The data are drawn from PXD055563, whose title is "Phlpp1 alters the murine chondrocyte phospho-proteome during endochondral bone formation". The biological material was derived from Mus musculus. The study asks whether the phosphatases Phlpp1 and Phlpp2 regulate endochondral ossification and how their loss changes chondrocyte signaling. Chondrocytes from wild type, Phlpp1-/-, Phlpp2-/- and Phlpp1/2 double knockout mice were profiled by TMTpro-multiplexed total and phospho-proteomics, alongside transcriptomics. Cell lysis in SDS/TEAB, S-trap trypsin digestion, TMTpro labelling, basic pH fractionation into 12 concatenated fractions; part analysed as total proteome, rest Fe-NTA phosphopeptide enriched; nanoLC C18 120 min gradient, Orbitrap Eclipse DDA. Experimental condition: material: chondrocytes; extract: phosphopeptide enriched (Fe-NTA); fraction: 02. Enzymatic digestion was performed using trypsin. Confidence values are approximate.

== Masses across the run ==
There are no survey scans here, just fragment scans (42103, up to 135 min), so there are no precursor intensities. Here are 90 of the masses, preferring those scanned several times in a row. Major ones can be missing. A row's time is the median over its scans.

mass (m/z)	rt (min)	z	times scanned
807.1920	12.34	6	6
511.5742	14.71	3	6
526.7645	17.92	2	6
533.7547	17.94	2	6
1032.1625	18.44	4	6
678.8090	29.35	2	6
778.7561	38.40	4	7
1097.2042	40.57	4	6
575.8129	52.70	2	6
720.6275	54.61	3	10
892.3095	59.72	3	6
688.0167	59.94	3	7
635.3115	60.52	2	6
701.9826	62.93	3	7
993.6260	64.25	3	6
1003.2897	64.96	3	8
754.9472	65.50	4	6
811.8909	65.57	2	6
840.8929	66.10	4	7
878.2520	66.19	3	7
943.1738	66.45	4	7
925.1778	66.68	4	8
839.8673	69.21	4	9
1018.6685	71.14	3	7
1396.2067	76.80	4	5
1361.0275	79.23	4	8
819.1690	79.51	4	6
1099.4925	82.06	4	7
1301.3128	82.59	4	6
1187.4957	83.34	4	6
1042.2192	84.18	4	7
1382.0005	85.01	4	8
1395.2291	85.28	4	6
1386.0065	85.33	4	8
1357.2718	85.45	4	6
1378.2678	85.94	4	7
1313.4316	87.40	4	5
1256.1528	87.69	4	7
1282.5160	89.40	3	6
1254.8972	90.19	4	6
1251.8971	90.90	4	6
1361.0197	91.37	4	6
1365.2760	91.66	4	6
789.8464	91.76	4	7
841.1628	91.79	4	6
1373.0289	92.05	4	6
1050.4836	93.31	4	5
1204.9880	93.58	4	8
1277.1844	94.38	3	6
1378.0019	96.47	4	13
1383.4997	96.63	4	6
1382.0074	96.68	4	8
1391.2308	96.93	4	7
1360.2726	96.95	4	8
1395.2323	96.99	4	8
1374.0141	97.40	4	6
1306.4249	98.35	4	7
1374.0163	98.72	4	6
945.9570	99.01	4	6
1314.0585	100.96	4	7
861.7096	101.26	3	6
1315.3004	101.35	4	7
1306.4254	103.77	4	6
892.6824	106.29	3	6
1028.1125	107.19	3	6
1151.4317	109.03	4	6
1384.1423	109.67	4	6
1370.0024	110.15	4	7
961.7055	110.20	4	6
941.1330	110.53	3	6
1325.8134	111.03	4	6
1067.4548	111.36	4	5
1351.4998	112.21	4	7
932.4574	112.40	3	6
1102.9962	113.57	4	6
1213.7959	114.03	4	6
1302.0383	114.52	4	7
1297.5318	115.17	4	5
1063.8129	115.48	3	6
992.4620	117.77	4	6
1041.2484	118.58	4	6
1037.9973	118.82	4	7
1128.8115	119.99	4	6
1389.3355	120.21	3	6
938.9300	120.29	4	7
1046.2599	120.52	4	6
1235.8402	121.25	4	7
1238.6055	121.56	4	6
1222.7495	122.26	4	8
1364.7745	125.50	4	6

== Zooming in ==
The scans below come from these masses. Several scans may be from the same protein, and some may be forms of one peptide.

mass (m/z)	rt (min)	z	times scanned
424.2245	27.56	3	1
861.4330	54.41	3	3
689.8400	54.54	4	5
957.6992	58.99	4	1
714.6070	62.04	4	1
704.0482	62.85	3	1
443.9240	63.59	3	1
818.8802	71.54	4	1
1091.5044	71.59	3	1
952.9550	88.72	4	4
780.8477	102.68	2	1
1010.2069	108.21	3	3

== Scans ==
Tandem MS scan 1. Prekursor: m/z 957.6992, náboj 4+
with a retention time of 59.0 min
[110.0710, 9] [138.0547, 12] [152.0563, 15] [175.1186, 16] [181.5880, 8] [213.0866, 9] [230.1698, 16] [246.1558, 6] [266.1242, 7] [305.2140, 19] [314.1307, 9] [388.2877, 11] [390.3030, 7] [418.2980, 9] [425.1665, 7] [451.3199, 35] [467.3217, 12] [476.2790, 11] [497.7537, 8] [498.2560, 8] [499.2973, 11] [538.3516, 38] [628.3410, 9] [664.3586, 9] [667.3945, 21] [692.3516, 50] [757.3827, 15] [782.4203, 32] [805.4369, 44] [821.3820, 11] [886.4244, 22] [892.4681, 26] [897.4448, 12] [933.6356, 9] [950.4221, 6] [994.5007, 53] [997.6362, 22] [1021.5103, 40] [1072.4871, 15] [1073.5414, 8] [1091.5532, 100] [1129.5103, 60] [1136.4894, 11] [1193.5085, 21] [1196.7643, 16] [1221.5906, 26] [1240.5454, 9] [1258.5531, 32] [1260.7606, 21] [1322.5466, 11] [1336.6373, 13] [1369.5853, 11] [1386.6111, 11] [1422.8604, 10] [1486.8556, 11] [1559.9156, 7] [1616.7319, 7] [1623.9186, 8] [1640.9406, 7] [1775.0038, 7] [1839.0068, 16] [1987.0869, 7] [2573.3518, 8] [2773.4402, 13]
Rank 1: (+304.21)-LM(+15.99)K(+304.21)PPS(+79.97)PEHQSPDTQQEGGEEEEAM(+15.99)VAR (95%)
Fragment assignments:
- 110.0710: immonium H
- 175.1186: y1
- 246.1558: y2
- 305.2140: intact tag
- 390.3030: a1
- 418.2980: b1
- 499.2973: y5-CH4SO
- 628.3410: y6-CH4SO
- 757.3827: y7-CH4SO
- 821.3820: y7
- 886.4244: y8-CH4SO
- 933.6356: b3-CH4SO
- 950.4221: y8
- 997.6362: b3
- 1072.4871: y10-CH4SO
- 1129.5103: y11-CH4SO
- 1136.4894: y10
- 1193.5085: y11
- 1258.5531: y12-CH4SO
- 1260.7606: b6-H3PO4
- 1322.5466: y12
- 1386.6111: y13-CH4SO
- 1486.8556: b8-H3PO4
- 1623.9186: b9-H3PO4
- 1839.0068: b11-H3PO4

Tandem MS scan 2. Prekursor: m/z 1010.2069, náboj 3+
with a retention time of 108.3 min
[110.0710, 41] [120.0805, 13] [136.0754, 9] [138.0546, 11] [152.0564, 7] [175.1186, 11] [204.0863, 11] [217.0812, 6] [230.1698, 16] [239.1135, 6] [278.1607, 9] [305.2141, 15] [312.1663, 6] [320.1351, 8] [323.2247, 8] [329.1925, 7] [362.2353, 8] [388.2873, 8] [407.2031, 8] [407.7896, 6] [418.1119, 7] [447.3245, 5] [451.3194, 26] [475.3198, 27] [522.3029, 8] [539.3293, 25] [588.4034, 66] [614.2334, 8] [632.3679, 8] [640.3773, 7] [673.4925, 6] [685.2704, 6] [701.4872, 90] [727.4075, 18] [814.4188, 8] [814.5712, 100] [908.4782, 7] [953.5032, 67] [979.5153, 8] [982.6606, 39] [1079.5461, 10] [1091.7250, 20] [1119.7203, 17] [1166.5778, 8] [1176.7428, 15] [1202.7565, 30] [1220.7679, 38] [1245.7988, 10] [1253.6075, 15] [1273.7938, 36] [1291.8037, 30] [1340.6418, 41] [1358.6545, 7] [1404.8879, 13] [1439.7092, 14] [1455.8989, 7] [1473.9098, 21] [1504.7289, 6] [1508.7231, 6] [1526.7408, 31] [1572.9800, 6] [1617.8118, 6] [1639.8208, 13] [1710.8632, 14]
Rank 1: (+304.21)-GILILPAHTALSVSSSGS(+79.97)PESTPLGPR (95%)
Fragment assignments:
- 110.0710: immonium H
- 175.1186: y1
- 217.0812: ES internal
- 239.1135: HT internal
- 305.2141: intact tag
- 312.1663: y3-NH3
- 329.1925: y3
- 362.2353: b1
- 407.2031: PAHT internal
- 447.3245: a2
- 475.3198: b2
- 522.3029: y5-NH3
- 539.3293: y5
- 588.4034: b3
- 640.3773: y6
- 673.4925: a4
- 701.4872: b4
- 727.4075: y7
- 814.5712: b5
- 953.5032: y9
- 982.6606: b7
- 1079.5461: y11-H3PO4
- 1091.7250: a8
- 1119.7203: b8
- 1166.5778: y12-H3PO4
- 1202.7565: b9-H2O
- 1220.7679: b9
- 1253.6075: y13-H3PO4
- 1273.7938: b10-H2O
- 1291.8037: b10
- 1340.6418: y14-H3PO4
- 1404.8879: b11
- 1439.7092: y15-H3PO4
- 1473.9098: b12-H2O
- 1526.7408: y16-H3PO4
- 1572.9800: b13-H2O
- 1639.8208: y17-H3PO4
- 1710.8632: y18-H3PO4

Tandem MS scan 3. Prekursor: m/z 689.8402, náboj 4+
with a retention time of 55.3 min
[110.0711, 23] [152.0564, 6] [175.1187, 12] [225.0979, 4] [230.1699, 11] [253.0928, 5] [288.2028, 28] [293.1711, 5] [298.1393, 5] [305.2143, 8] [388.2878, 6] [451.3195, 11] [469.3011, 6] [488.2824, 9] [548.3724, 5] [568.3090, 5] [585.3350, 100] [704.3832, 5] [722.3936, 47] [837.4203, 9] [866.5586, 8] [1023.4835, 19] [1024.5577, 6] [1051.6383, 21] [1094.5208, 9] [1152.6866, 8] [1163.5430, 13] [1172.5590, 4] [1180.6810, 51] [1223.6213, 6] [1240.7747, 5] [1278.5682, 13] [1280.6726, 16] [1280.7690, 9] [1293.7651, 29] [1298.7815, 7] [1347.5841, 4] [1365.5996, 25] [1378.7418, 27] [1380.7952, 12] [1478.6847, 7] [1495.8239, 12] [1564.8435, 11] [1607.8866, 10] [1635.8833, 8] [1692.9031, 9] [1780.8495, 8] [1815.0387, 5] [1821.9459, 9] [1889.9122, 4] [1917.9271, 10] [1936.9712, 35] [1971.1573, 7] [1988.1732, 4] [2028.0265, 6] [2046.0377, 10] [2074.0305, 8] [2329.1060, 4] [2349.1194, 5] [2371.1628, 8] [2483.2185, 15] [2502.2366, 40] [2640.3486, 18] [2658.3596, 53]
Rank 1: (+304.21)-K(+304.21)EANELSDS(+79.97)AGEDHPAELR (99%)
Fragment assignments:
- 110.0711: immonium H
- 175.1187: y1
- 225.0979: DH-CO internal
- 253.0928: DH internal
- 288.2028: y2
- 293.1711: y5^2
- 298.1393: PAE internal
- 305.2143: intact tag
- 469.3011: b3^2
- 488.2824: y4
- 568.3090: y5-NH3
- 585.3350: y5
- 704.3832: y6-H2O
- 722.3936: y6
- 837.4203: y7
- 866.5586: b2
- 1023.4835: y9
- 1051.6383: b4
- 1094.5208: y10
- 1152.6866: a5
- 1163.5430: y11-H3PO4
- 1180.6810: b5
- 1278.5682: y12-H3PO4
- 1293.7651: b6
- 1365.5996: y13-H3PO4
- 1380.7952: b7
- 1478.6847: y14-H3PO4
- 1495.8239: b8
- 1564.8435: b9-H3PO4
- 1635.8833: b10-H3PO4
- 1692.9031: b11-H3PO4
- 1821.9459: b12-H3PO4
- 1936.9712: b13-H3PO4
- 2074.0305: b14-H3PO4
- 2371.1628: b17-H3PO4

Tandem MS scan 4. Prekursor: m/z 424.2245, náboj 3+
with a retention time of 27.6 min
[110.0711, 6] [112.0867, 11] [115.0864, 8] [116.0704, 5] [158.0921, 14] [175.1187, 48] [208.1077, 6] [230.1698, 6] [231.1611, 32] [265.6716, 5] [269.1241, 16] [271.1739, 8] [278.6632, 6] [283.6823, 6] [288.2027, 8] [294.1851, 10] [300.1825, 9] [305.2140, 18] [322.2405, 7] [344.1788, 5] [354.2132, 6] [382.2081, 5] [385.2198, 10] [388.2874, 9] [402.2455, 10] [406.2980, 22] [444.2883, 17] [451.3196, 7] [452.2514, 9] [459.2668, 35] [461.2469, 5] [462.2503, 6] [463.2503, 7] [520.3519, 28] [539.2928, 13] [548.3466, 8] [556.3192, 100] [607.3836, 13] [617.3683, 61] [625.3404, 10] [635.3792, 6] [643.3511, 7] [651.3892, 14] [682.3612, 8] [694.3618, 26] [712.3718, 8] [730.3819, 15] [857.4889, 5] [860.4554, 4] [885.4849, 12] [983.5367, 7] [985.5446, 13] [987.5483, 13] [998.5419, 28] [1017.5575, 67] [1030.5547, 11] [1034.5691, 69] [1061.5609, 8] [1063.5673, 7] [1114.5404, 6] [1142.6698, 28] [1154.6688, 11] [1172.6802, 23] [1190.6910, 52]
Rank 1: (+304.21)-RSS(+79.97)PGNLR (75%); alternatively (+304.21)-RS(+79.97)SPGNLR (20%)
Same sequence; the site is what is uncertain.
Fragment assignments (best match):
- 112.0867: immonium R-NH3
- 158.0921: y1-NH3
- 175.1187: y1
- 231.1611: b1^2
- 265.6716: b2-H2O^2
- 269.1241: PGN internal
- 271.1739: y2-NH3
- 278.6632: y5^2
- 288.2027: y2
- 305.2140: intact tag
- 382.2081: PGNL internal
- 385.2198: y3-NH3
- 402.2455: y3
- 459.2668: y4
- 520.3519: a2
- 539.2928: y5-NH3
- 548.3466: b2
- 556.3192: y5
- 617.3683: b3-H3PO4
- 625.3404: y6-H3PO4
- 712.3718: y7-H3PO4
- 885.4849: b6-H3PO4

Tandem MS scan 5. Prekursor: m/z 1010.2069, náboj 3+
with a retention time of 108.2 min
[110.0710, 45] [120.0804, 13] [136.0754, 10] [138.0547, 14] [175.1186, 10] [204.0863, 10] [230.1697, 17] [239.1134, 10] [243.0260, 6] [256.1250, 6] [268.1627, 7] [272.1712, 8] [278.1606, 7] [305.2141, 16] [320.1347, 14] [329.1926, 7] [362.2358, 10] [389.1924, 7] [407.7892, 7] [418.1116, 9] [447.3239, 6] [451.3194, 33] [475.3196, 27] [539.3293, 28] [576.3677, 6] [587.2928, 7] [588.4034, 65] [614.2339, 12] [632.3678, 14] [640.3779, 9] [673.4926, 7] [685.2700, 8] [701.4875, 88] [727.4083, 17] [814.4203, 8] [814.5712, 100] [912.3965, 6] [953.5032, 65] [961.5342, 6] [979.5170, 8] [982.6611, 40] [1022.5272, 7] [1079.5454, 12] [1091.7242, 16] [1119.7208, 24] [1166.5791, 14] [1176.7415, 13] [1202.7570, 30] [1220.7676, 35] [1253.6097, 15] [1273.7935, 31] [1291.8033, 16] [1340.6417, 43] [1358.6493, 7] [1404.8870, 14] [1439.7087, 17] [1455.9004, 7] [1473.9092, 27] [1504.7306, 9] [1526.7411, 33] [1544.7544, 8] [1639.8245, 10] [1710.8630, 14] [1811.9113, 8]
The same precursor as scan 2 and at about the same time. Shared peaks include scan 2's b10, b11, y1, y3, y5, y6, y7 and y9.
Rank 1: (+304.21)-GILILPAHTALSVSSSGS(+79.97)PESTPLGPR (99%)
Fragment assignments:
- 110.0710: immonium H
- 175.1186: y1
- 239.1134: HT internal
- 268.1627: PLG internal
- 272.1712: y2
- 305.2141: intact tag
- 329.1926: y3
- 362.2358: b1
- 447.3239: a2
- 475.3196: b2
- 539.3293: y5
- 588.4034: b3
- 640.3779: y6
- 673.4926: a4
- 701.4875: b4
- 727.4083: y7
- 814.5712: b5
- 953.5032: y9
- 982.6611: b7
- 1022.5272: y10-H3PO4
- 1079.5454: y11-H3PO4
- 1091.7242: a8
- 1119.7208: b8
- 1166.5791: y12-H3PO4
- 1202.7570: b9-H2O
- 1220.7676: b9
- 1253.6097: y13-H3PO4
- 1273.7935: b10-H2O
- 1291.8033: b10
- 1340.6417: y14-H3PO4
- 1404.8870: b11
- 1439.7087: y15-H3PO4
- 1473.9092: b12-H2O
- 1526.7411: y16-H3PO4
- 1639.8245: y17-H3PO4
- 1710.8630: y18-H3PO4
- 1811.9113: y19-H3PO4

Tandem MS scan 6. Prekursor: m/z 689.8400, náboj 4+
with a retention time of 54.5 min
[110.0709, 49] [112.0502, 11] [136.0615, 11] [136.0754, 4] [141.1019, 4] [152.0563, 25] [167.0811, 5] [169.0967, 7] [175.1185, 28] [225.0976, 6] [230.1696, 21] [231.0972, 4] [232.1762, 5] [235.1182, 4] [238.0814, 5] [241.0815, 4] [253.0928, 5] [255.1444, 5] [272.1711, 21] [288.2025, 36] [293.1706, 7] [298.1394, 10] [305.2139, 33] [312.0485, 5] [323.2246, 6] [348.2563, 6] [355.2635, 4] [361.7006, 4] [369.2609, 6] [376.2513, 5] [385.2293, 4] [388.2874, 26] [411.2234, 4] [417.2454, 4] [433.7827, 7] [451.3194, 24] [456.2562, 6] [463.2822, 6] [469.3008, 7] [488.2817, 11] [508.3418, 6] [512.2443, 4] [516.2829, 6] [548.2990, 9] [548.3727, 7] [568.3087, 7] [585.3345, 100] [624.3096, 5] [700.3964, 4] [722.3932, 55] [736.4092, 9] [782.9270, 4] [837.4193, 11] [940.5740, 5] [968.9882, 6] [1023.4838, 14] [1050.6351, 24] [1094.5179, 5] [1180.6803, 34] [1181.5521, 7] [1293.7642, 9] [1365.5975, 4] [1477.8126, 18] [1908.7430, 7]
The same precursor as scan 3. A modification may sit on another residue here, which would move the fragments between the two sites. Shared peaks include scan 3's y2, y4, y5, y5^2, y6, y7, y9 and y10.
Rank 1: (+304.21)-K(+304.21)EANELS(+79.97)DSAGEDHPAELR (95%)
Fragment assignments:
- 110.0709: immonium H
- 141.1019: PA-CO internal
- 169.0967: PA internal
- 175.1185: y1
- 225.0976: DH-CO internal
- 235.1182: HP internal
- 253.0928: DH internal
- 288.2025: y2
- 293.1706: y5^2
- 298.1394: PAE internal
- 305.2139: intact tag
- 361.7006: y6^2
- 369.2609: b1^2
- 411.2234: PAEL internal
- 417.2454: y3
- 433.7827: b2^2
- 469.3008: b3^2
- 488.2817: y4
- 512.2443: y9^2
- 568.3087: y5-NH3
- 585.3345: y5
- 722.3932: y6
- 782.9270: b9-H3PO4^2
- 837.4193: y7
- 968.9882: b13-H3PO4^2
- 1023.4838: y9
- 1094.5179: y10
- 1180.6803: b5
- 1181.5521: y11
- 1293.7642: b6
- 1365.5975: y13-H3PO4
- 1477.8126: b8-H3PO4

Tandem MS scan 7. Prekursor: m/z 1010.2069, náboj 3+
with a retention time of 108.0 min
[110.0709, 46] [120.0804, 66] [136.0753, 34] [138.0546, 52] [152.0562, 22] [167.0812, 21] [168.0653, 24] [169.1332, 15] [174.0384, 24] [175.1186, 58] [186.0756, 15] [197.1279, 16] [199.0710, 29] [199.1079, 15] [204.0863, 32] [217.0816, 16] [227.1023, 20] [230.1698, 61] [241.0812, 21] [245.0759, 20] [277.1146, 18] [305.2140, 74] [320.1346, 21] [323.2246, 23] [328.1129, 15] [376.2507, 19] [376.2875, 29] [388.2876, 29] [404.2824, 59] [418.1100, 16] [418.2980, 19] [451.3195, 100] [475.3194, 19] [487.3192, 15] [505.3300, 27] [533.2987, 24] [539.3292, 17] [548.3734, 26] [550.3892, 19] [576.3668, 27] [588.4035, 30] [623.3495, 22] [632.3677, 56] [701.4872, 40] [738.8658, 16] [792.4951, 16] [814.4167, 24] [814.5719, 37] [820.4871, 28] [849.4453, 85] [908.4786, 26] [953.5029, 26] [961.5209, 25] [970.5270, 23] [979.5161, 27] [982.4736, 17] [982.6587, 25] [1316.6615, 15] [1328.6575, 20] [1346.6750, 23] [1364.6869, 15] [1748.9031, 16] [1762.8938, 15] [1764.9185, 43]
Rank 1: (+304.21)-GILILPAHTALSVSSSGS(+79.97)PESTPLGPR (40%); alternatively (+304.21)-GILILPAHT(+79.97)ALSVSSSGSPESTPLGPR (15%); alternatively (+304.21)-GILILPAHTALSVSSS(+79.97)GSPESTPLGPR (10%); alternatively (+304.21)-GILILPAHTALSVSS(+79.97)SGSPESTPLGPR (5%)
Same sequence; the site is what is uncertain.
Fragment assignments (best match):
- 110.0709: immonium H
- 175.1186: y1
- 305.2140: intact tag
- 475.3194: b2
- 539.3292: y5
- 588.4035: b3
- 623.3495: y6-NH3
- 701.4872: b4
- 814.5719: b5
- 953.5029: y9
- 982.6587: b7

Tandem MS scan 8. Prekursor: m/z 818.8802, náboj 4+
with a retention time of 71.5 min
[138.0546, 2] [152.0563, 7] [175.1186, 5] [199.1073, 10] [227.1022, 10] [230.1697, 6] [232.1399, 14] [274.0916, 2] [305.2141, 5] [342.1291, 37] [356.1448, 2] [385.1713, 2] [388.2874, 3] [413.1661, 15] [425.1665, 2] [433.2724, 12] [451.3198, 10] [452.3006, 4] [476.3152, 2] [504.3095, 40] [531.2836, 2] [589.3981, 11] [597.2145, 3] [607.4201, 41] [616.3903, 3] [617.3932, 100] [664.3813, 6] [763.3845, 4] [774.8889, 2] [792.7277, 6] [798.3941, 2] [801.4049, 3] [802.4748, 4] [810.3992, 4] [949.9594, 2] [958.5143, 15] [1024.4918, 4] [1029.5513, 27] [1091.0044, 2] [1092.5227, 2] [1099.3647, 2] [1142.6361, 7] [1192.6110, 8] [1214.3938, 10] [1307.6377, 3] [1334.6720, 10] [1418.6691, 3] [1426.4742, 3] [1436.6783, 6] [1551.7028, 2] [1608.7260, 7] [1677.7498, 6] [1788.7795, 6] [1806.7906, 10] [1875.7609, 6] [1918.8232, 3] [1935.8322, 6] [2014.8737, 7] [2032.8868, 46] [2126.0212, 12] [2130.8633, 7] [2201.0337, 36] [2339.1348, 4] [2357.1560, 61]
Rank 1: (+304.21)-QAIPEDAIPEES(+79.97)GDEDEEDPDK(+304.21)R (99%)
Fragment assignments:
- 175.1186: y1
- 199.1073: PE-CO internal
- 227.1022: PE internal
- 305.2141: intact tag
- 342.1291: PED internal
- 356.1448: PEE internal
- 413.1661: PEDA internal
- 433.2724: b1
- 476.3152: a2
- 504.3095: b2
- 589.3981: a3
- 607.4201: y2
- 617.3932: b3
- 802.4748: y4-NH3
- 958.5143: b6
- 1029.5513: b7
- 1142.6361: b8
- 1192.6110: y7
- 1307.6377: y8
- 1418.6691: y9-H2O
- 1436.6783: y9
- 1551.7028: y10
- 1608.7260: y11
- 1677.7498: y12-H3PO4
- 1806.7906: y13-H3PO4
- 1935.8322: y14-H3PO4
- 2032.8868: y15-H3PO4
- 2130.8633: y15

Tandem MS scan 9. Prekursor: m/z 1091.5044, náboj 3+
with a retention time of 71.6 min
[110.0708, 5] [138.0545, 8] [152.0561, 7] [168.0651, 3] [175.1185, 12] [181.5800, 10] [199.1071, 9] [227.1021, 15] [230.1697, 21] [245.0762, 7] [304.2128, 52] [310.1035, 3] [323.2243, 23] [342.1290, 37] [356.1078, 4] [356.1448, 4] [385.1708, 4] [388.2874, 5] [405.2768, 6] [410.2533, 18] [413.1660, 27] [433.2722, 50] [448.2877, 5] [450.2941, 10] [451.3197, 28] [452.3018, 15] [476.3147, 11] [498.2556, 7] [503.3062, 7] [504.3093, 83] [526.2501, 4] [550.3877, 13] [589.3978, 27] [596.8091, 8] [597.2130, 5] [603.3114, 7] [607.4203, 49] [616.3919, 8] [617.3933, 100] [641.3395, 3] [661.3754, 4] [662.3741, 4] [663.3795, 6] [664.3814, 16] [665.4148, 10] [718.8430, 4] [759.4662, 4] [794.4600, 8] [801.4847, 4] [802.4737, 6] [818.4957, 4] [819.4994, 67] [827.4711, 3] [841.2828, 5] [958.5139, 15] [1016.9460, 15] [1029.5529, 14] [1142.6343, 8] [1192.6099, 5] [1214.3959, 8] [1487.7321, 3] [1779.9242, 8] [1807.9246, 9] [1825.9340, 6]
Same neutral mass as scan 8, at another charge and at about the same time. The peaks in common include that scan's b2, b3, b6, b7, b8, y1, y2 and y7.
Rank 1: (+304.21)-QAIPEDAIPEES(+79.97)GDEDEEDPDK(+304.21)R (99%)
Fragment assignments:
- 175.1185: y1
- 199.1071: PE-CO internal
- 227.1021: PE internal
- 245.0762: ED internal
- 304.2128: y2^2
- 342.1290: PED internal
- 356.1448: PEE internal
- 405.2768: a1
- 410.2533: y4^2
- 413.1660: PEDA internal
- 433.2722: b1
- 476.3147: a2
- 504.3093: b2
- 526.2501: PEDAI internal
- 589.3978: a3
- 596.8091: y7^2
- 607.4203: y2
- 617.3933: b3
- 718.8430: y9^2
- 801.4847: y4-H2O
- 802.4737: y4-NH3
- 819.4994: y4
- 958.5139: b6
- 1016.9460: y15-H3PO4^2
- 1029.5529: b7
- 1142.6343: b8
- 1192.6099: y7

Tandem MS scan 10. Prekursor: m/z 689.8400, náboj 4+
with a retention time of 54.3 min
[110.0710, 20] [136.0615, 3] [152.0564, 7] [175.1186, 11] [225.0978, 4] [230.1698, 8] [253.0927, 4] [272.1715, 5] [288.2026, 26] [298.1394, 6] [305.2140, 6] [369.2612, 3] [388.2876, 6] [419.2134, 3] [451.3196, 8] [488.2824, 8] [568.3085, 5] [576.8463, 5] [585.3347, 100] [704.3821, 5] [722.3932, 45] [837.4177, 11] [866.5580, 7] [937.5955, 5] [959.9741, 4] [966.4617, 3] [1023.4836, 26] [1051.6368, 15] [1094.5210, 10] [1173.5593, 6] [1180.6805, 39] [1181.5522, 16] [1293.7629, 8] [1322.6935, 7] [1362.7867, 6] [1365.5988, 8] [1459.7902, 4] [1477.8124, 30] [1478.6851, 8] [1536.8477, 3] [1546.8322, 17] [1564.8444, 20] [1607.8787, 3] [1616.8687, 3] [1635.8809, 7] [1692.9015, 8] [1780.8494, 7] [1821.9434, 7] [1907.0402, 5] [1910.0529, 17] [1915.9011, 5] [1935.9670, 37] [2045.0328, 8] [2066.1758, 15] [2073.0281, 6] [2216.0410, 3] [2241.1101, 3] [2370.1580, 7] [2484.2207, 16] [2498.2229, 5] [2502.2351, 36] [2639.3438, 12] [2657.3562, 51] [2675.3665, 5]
Same precursor as scan 6 and at about the same time. Shared peaks include that scan's y2, y4, y5, y6, y7, y9, y10 and y11.
Rank 1: (+304.21)-K(+304.21)EANELS(+79.97)DSAGEDHPAELR (98%)
Fragment assignments:
- 110.0710: immonium H
- 175.1186: y1
- 225.0978: DH-CO internal
- 253.0927: DH internal
- 288.2026: y2
- 298.1394: PAE internal
- 305.2140: intact tag
- 369.2612: b1^2
- 419.2134: y7^2
- 488.2824: y4
- 568.3085: y5-NH3
- 585.3347: y5
- 704.3821: y6-H2O
- 722.3932: y6
- 837.4177: y7
- 866.5580: b2
- 937.5955: b3
- 966.4617: y8
- 1023.4836: y9
- 1051.6368: b4
- 1094.5210: y10
- 1180.6805: b5
- 1181.5522: y11
- 1293.7629: b6
- 1362.7867: b7-H3PO4
- 1365.5988: y13-H3PO4
- 1477.8124: b8-H3PO4
- 1478.6851: y14-H3PO4
- 1564.8444: b9-H3PO4
- 1635.8809: b10-H3PO4
- 1692.9015: b11-H3PO4
- 1821.9434: b12-H3PO4

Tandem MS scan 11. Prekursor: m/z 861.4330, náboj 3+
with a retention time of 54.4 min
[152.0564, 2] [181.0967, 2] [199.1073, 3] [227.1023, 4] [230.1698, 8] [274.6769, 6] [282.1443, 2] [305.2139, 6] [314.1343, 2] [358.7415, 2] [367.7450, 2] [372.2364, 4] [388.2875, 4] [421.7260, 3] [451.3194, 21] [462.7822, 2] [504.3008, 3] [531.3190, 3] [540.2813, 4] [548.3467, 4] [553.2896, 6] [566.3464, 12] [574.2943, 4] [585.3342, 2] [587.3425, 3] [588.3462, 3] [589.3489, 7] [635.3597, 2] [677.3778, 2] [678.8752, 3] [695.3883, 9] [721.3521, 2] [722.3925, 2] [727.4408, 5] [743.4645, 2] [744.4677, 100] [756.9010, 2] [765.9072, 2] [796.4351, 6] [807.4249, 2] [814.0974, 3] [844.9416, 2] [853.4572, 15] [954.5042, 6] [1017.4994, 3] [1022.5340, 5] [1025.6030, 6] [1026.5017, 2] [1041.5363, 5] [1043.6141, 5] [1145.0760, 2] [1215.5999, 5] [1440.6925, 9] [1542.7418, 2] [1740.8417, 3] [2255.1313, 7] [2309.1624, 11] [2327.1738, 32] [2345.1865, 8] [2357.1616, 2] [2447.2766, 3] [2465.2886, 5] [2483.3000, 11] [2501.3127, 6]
Rank 1: (+304.21)-SRLT(+79.97)PTTPESSSTGTEDK(+304.21) (99%)
Fragment assignments:
- 181.0967: PT-H2O internal
- 199.1073: PT internal
- 227.1023: PE internal
- 274.6769: b2^2
- 305.2139: intact tag
- 314.1343: PES internal
- 421.7260: b4^2
- 451.3194: y1
- 531.3190: b2-NH3
- 548.3467: b2
- 566.3464: y2
- 635.3597: b9-H3PO4^2
- 677.3778: y3-H2O
- 678.8752: b10-H3PO4^2
- 695.3883: y3
- 721.3521: y11^2
- 722.3925: b11-H3PO4^2
- 744.4677: b4-H3PO4
- 765.9072: b12-H3PO4^2
- 796.4351: y4
- 844.9416: b14-H3PO4^2
- 853.4572: y5
- 954.5042: y6
- 1017.4994: b17-H3PO4^2
- 1022.5340: b6-H2O
- 1041.5363: y7
- 1043.6141: b7-H3PO4
- 1215.5999: y9
- 1542.7418: y12
- 1740.8417: y14

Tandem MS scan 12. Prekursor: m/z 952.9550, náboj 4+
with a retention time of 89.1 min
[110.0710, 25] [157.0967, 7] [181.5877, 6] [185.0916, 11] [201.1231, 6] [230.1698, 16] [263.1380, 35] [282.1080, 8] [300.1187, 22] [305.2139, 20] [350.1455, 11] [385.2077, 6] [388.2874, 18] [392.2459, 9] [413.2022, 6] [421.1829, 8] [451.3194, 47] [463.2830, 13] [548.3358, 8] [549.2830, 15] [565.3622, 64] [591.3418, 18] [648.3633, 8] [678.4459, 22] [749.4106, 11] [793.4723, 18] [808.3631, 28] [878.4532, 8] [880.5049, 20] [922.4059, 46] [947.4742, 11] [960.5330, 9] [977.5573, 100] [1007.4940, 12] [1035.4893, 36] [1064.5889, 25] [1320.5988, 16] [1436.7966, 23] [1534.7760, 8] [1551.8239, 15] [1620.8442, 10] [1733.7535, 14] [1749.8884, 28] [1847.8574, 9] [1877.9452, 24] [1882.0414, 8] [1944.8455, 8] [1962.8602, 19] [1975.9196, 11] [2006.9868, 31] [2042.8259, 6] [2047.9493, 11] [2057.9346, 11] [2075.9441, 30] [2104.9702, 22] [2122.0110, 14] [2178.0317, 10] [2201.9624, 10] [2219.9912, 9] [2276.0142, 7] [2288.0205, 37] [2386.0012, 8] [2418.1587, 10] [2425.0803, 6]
Rank 1: (+304.21)-SAQGTES(+79.97)GK(+304.21)DS(+79.97)EQEN(+0.98)GLGSLSPSDLNK(+304.21) (90%)
Fragment assignments:
- 157.0967: SP-CO internal
- 185.0916: SP internal
- 201.1231: SL internal
- 282.1080: PSD-H2O internal
- 300.1187: PSD internal
- 305.2139: intact tag
- 385.2077: SLSP internal
- 392.2459: b1
- 413.2022: PSDL internal
- 451.3194: y1
- 463.2830: b2
- 548.3358: y2-NH3
- 565.3622: y2
- 591.3418: b3
- 648.3633: b4
- 678.4459: y3
- 749.4106: b5
- 793.4723: y4
- 878.4532: b6
- 880.5049: y5
- 947.4742: b7-H3PO4
- 960.5330: y6-NH3
- 977.5573: y6
- 1064.5889: y7
- 1436.7966: b9-H3PO4
- 1534.7760: b9
- 1551.8239: b10-H3PO4
- 1847.8574: b12-H3PO4
- 1975.9196: b13-H3PO4
- 2104.9702: b14-H3PO4
- 2219.9912: b15-H3PO4

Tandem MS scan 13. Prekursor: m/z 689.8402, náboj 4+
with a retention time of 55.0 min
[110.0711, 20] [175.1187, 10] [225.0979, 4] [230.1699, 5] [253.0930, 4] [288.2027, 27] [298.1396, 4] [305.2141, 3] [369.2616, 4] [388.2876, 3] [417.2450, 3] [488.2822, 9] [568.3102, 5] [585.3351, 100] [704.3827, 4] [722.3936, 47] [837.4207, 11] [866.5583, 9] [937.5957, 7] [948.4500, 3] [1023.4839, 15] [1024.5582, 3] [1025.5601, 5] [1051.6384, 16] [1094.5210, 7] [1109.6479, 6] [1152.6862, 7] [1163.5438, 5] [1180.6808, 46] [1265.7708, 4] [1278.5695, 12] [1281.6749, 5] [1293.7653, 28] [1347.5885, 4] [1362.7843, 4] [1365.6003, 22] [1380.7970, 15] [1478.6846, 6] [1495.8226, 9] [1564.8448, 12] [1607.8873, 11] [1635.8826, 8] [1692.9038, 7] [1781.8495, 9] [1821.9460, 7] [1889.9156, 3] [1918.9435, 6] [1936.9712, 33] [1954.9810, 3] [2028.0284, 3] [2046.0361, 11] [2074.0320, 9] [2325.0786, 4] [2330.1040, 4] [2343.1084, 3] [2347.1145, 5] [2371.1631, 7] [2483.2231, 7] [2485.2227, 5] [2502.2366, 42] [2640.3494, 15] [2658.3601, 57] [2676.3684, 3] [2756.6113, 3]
Same precursor as scan 3 and at about the same time. Shared peaks include scan 3's y1, y2, y4, y5, y6, y7, y9 and y10.
Rank 1: (+304.21)-K(+304.21)EANELSDS(+79.97)AGEDHPAELR (99%)
Fragment assignments:
- 110.0711: immonium H
- 175.1187: y1
- 225.0979: DH-CO internal
- 253.0930: DH internal
- 288.2027: y2
- 298.1396: PAE internal
- 305.2141: intact tag
- 369.2616: b1^2
- 417.2450: y3
- 488.2822: y4
- 568.3102: y5-NH3
- 585.3351: y5
- 704.3827: y6-H2O
- 722.3936: y6
- 837.4207: y7
- 866.5583: b2
- 937.5957: b3
- 948.4500: y8-H2O
- 1023.4839: y9
- 1051.6384: b4
- 1094.5210: y10
- 1152.6862: a5
- 1163.5438: y11-H3PO4
- 1180.6808: b5
- 1265.7708: a6
- 1278.5695: y12-H3PO4
- 1293.7653: b6
- 1362.7843: b7-H2O
- 1365.6003: y13-H3PO4
- 1380.7970: b7
- 1478.6846: y14-H3PO4
- 1495.8226: b8
- 1564.8448: b9-H3PO4
- 1635.8826: b10-H3PO4
- 1692.9038: b11-H3PO4
- 1821.9460: b12-H3PO4
- 1936.9712: b13-H3PO4
- 2074.0320: b14-H3PO4
- 2371.1631: b17-H3PO4

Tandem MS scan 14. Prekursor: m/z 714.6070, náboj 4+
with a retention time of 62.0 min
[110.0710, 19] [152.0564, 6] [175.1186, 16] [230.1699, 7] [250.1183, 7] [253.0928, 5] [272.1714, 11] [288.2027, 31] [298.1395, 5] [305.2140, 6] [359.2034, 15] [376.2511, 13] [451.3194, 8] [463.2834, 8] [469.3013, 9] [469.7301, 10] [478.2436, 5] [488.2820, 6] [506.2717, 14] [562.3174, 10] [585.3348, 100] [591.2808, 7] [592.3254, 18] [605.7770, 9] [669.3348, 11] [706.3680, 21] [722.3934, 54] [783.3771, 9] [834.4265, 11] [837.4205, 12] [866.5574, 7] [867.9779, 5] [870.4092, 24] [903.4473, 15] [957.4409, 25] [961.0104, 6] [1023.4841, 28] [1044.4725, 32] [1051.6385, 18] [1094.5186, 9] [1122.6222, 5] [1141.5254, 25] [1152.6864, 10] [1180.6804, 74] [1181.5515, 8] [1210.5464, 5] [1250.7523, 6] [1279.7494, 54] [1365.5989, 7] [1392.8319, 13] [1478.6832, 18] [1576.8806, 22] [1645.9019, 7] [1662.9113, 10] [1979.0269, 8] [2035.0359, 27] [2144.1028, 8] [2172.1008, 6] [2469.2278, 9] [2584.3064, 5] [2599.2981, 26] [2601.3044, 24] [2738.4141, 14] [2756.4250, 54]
Rank 1: (+304.21)-K(+304.21)EANEVLS(+79.97)DSAGEDHPAELR (99%)
Fragment assignments:
- 110.0710: immonium H
- 175.1186: y1
- 253.0928: DH internal
- 288.2027: y2
- 298.1395: PAE internal
- 305.2140: intact tag
- 469.3013: b3^2
- 488.2820: y4
- 585.3348: y5
- 591.2808: y11^2
- 722.3934: y6
- 837.4205: y7
- 866.5574: b2
- 867.9779: b11-H3PO4^2
- 961.0104: b13-H3PO4^2
- 1023.4841: y9
- 1051.6385: b4
- 1094.5186: y10
- 1152.6864: a5
- 1180.6804: b5
- 1181.5515: y11
- 1279.7494: b6
- 1365.5989: y13-H3PO4
- 1392.8319: b7
- 1478.6832: y14-H3PO4
- 1576.8806: b9-H3PO4

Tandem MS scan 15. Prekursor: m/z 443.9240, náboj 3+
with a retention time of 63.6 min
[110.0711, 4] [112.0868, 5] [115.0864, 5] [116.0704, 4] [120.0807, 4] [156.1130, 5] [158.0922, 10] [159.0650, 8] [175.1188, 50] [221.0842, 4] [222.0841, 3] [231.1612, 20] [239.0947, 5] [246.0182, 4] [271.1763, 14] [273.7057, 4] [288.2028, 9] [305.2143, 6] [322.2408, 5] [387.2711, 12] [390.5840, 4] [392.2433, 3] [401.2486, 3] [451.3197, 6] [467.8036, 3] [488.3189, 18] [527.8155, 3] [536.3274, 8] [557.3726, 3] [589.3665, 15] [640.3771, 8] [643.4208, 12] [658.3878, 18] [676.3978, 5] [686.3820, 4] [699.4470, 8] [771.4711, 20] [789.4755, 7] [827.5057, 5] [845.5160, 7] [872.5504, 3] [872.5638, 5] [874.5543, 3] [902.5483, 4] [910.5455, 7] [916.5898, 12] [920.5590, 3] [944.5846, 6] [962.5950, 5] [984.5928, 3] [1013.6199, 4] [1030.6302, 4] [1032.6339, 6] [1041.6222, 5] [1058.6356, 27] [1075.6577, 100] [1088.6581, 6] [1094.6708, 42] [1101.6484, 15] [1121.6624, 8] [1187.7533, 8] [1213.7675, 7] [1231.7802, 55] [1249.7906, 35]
Rank 1: (+304.21)-RLS(+79.97)TTVLR (98%)
Fragment assignments:
- 112.0868: immonium R-NH3
- 158.0922: y1-NH3
- 175.1188: y1
- 231.1612: b1^2
- 271.1763: y2-NH3
- 288.2028: y2
- 305.2143: intact tag
- 387.2711: y3
- 488.3189: y4
- 557.3726: b2-NH3
- 589.3665: y5
- 643.4208: b3-H3PO4
- 658.3878: y6-H3PO4
- 771.4711: y7-H3PO4
- 845.5160: b5-H3PO4
- 944.5846: b6-H3PO4

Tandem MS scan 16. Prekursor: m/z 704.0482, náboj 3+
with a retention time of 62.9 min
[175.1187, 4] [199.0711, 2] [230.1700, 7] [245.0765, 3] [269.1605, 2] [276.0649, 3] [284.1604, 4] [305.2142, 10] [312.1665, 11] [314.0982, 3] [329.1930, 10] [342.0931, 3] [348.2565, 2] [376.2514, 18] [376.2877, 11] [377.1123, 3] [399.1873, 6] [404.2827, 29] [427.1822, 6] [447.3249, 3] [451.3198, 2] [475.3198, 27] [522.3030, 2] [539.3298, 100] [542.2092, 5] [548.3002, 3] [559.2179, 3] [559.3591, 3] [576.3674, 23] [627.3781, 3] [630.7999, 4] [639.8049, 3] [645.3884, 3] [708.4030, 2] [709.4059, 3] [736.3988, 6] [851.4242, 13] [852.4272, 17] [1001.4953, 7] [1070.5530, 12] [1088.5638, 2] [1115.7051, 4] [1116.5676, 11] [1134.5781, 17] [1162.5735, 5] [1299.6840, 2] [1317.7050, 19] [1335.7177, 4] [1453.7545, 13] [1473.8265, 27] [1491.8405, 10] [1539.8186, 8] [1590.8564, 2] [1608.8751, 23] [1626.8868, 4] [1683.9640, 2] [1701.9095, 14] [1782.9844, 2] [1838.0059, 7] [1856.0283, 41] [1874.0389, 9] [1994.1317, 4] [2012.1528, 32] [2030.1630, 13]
Rank 1: (+304.21)-VPS(+79.97)K(+304.21)NQNDPLPGR (90%)
Fragment assignments:
- 175.1187: y1
- 305.2142: intact tag
- 312.1665: y3-NH3
- 329.1930: y3
- 376.2877: a1
- 404.2827: b1
- 522.3030: y5-NH3
- 539.3298: y5
- 1473.8265: b8-H3PO4
- 1608.8751: y12-H3PO4
- 1683.9640: b10-H3PO4
- 1838.0059: b12-H3PO4

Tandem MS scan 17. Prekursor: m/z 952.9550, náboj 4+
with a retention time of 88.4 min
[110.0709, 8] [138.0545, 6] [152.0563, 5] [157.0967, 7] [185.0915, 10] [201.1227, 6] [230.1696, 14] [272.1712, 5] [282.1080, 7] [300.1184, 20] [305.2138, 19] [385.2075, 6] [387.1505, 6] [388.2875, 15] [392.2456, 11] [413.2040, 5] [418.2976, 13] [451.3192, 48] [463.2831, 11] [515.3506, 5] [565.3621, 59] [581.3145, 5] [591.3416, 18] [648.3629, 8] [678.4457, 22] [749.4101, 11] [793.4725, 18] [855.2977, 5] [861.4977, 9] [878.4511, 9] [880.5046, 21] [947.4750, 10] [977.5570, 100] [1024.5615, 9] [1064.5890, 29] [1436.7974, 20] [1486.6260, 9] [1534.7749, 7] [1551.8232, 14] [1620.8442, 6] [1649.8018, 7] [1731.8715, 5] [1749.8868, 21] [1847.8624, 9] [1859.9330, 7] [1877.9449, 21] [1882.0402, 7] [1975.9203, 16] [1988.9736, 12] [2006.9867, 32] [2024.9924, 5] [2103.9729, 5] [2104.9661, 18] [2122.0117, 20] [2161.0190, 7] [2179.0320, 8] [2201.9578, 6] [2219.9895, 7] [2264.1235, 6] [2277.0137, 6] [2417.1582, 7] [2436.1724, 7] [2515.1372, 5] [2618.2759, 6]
The same precursor as scan 12. Recurring here: that scan's b9, y1, y2, y3, y4, y5, y6 and y7.
Rank 1: (+304.21)-SAQGTES(+79.97)GK(+304.21)DS(+79.97)EQEN(+0.98)GLGSLSPSDLNK(+304.21) (90%)
Fragment assignments:
- 157.0967: SP-CO internal
- 185.0915: SP internal
- 201.1227: SL internal
- 282.1080: PSD-H2O internal
- 300.1184: PSD internal
- 305.2138: intact tag
- 385.2075: SLSP internal
- 387.1505: EQE internal
- 392.2456: b1
- 413.2040: PSDL internal
- 451.3192: y1
- 463.2831: b2
- 565.3621: y2
- 591.3416: b3
- 648.3629: b4
- 678.4457: y3
- 749.4101: b5
- 793.4725: y4
- 878.4511: b6
- 880.5046: y5
- 947.4750: b7-H3PO4
- 977.5570: y6
- 1064.5890: y7
- 1436.7974: b9-H3PO4
- 1534.7749: b9
- 1551.8232: b10-H3PO4
- 1649.8018: b10
- 1847.8624: b12-H3PO4
- 1975.9203: b13-H3PO4
- 2104.9661: b14-H3PO4
- 2219.9895: b15-H3PO4
- 2277.0137: b16-H3PO4

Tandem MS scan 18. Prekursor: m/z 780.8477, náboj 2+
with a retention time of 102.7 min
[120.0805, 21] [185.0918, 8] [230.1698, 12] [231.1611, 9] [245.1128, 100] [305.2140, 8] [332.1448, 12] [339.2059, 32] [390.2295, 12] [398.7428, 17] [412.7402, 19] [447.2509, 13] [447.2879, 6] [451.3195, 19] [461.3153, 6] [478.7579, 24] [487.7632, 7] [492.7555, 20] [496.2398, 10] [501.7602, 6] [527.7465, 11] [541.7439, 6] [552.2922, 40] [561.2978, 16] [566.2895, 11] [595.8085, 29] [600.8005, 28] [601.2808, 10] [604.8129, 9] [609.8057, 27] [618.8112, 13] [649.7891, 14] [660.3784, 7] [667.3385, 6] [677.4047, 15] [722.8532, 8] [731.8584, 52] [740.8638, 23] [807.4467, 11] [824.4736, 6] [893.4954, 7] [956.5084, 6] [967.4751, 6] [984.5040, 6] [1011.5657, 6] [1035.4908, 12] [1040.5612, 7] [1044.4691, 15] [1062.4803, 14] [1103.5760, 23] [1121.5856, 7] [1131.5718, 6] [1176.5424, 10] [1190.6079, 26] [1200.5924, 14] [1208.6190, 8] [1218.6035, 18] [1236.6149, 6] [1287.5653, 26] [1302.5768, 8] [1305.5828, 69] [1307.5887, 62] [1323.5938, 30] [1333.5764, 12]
Rank 1: (+304.21)-RFS(+79.97)FC(+57.02)FSPE (55%)
Fragment assignments:
- 120.0805: immonium F
- 245.1128: y2
- 305.2140: intact tag
- 332.1448: y3
- 412.7402: b4-H3PO4^2
- 461.3153: b1
- 492.7555: b5-H3PO4^2
- 541.7439: b5^2
- 566.2895: b6-H3PO4^2
- 609.8057: b7-H3PO4^2
- 649.7891: b7-H2O^2
- 677.4047: b3-H3PO4
- 731.8584: precursor-H3PO4^2
- 824.4736: b4-H3PO4
- 984.5040: b5-H3PO4
- 1131.5718: b6-H3PO4
- 1218.6035: b7-H3PO4

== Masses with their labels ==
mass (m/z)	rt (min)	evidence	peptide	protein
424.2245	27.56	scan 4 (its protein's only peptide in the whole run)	(+304.21)-RSS(+79.97)PGNLR (site uncertain)	Ppp1r18 (rests on one peptide)
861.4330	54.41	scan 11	(+304.21)-SRLT(+79.97)PTTPESSSTGTEDK(+304.21)	Sqstm1
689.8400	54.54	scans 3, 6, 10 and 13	(+304.21)-K(+304.21)EANELSDS(+79.97)AGEDHPAELR	Morc2a
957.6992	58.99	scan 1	(+304.21)-LM(+15.99)K(+304.21)PPS(+79.97)PEHQSPDTQQEGGEEEEAM(+15.99)VAR	Morc2a
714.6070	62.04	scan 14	(+304.21)-K(+304.21)EANEVLS(+79.97)DSAGEDHPAELR	a variant or close relative of Morc2a
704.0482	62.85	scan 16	(+304.21)-VPS(+79.97)K(+304.21)NQNDPLPGR	Csde1
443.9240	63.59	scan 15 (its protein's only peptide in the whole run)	(+304.21)-RLS(+79.97)TTVLR	Naa80 (rests on one peptide)
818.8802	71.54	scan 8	(+304.21)-QAIPEDAIPEES(+79.97)GDEDEEDPDK(+304.21)R	Hdac1
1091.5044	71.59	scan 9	(+304.21)-QAIPEDAIPEES(+79.97)GDEDEEDPDK(+304.21)R	Hdac1
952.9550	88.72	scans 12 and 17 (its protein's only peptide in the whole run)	(+304.21)-SAQGTES(+79.97)GK(+304.21)DS(+79.97)EQEN(+0.98)GLGSLSPSDLNK(+304.21)	Smg6 (rests on one peptide)
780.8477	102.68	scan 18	(+304.21)-RFS(+79.97)FC(+57.02)FSPE (uncertain)	Sqstm1, if the peptide is right
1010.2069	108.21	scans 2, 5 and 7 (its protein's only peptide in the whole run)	(+304.21)-GILILPAHTALSVSSSGS(+79.97)PESTPLGPR	Smg6 (rests on one peptide)

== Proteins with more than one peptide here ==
- Scans 1, 3, 6, 10, 13 and 14: 3 peptides of ATPase MORC2A (Morc2a, Q69ZX6) or of its close relatives.
- Scans 2, 5, 12 and 17: 2 peptides of Telomerase-binding protein EST1A (Smg6, P61406). These scans cover residues 406-432 and 863-889 of its 1418 residues. Scan 7 may belong here too.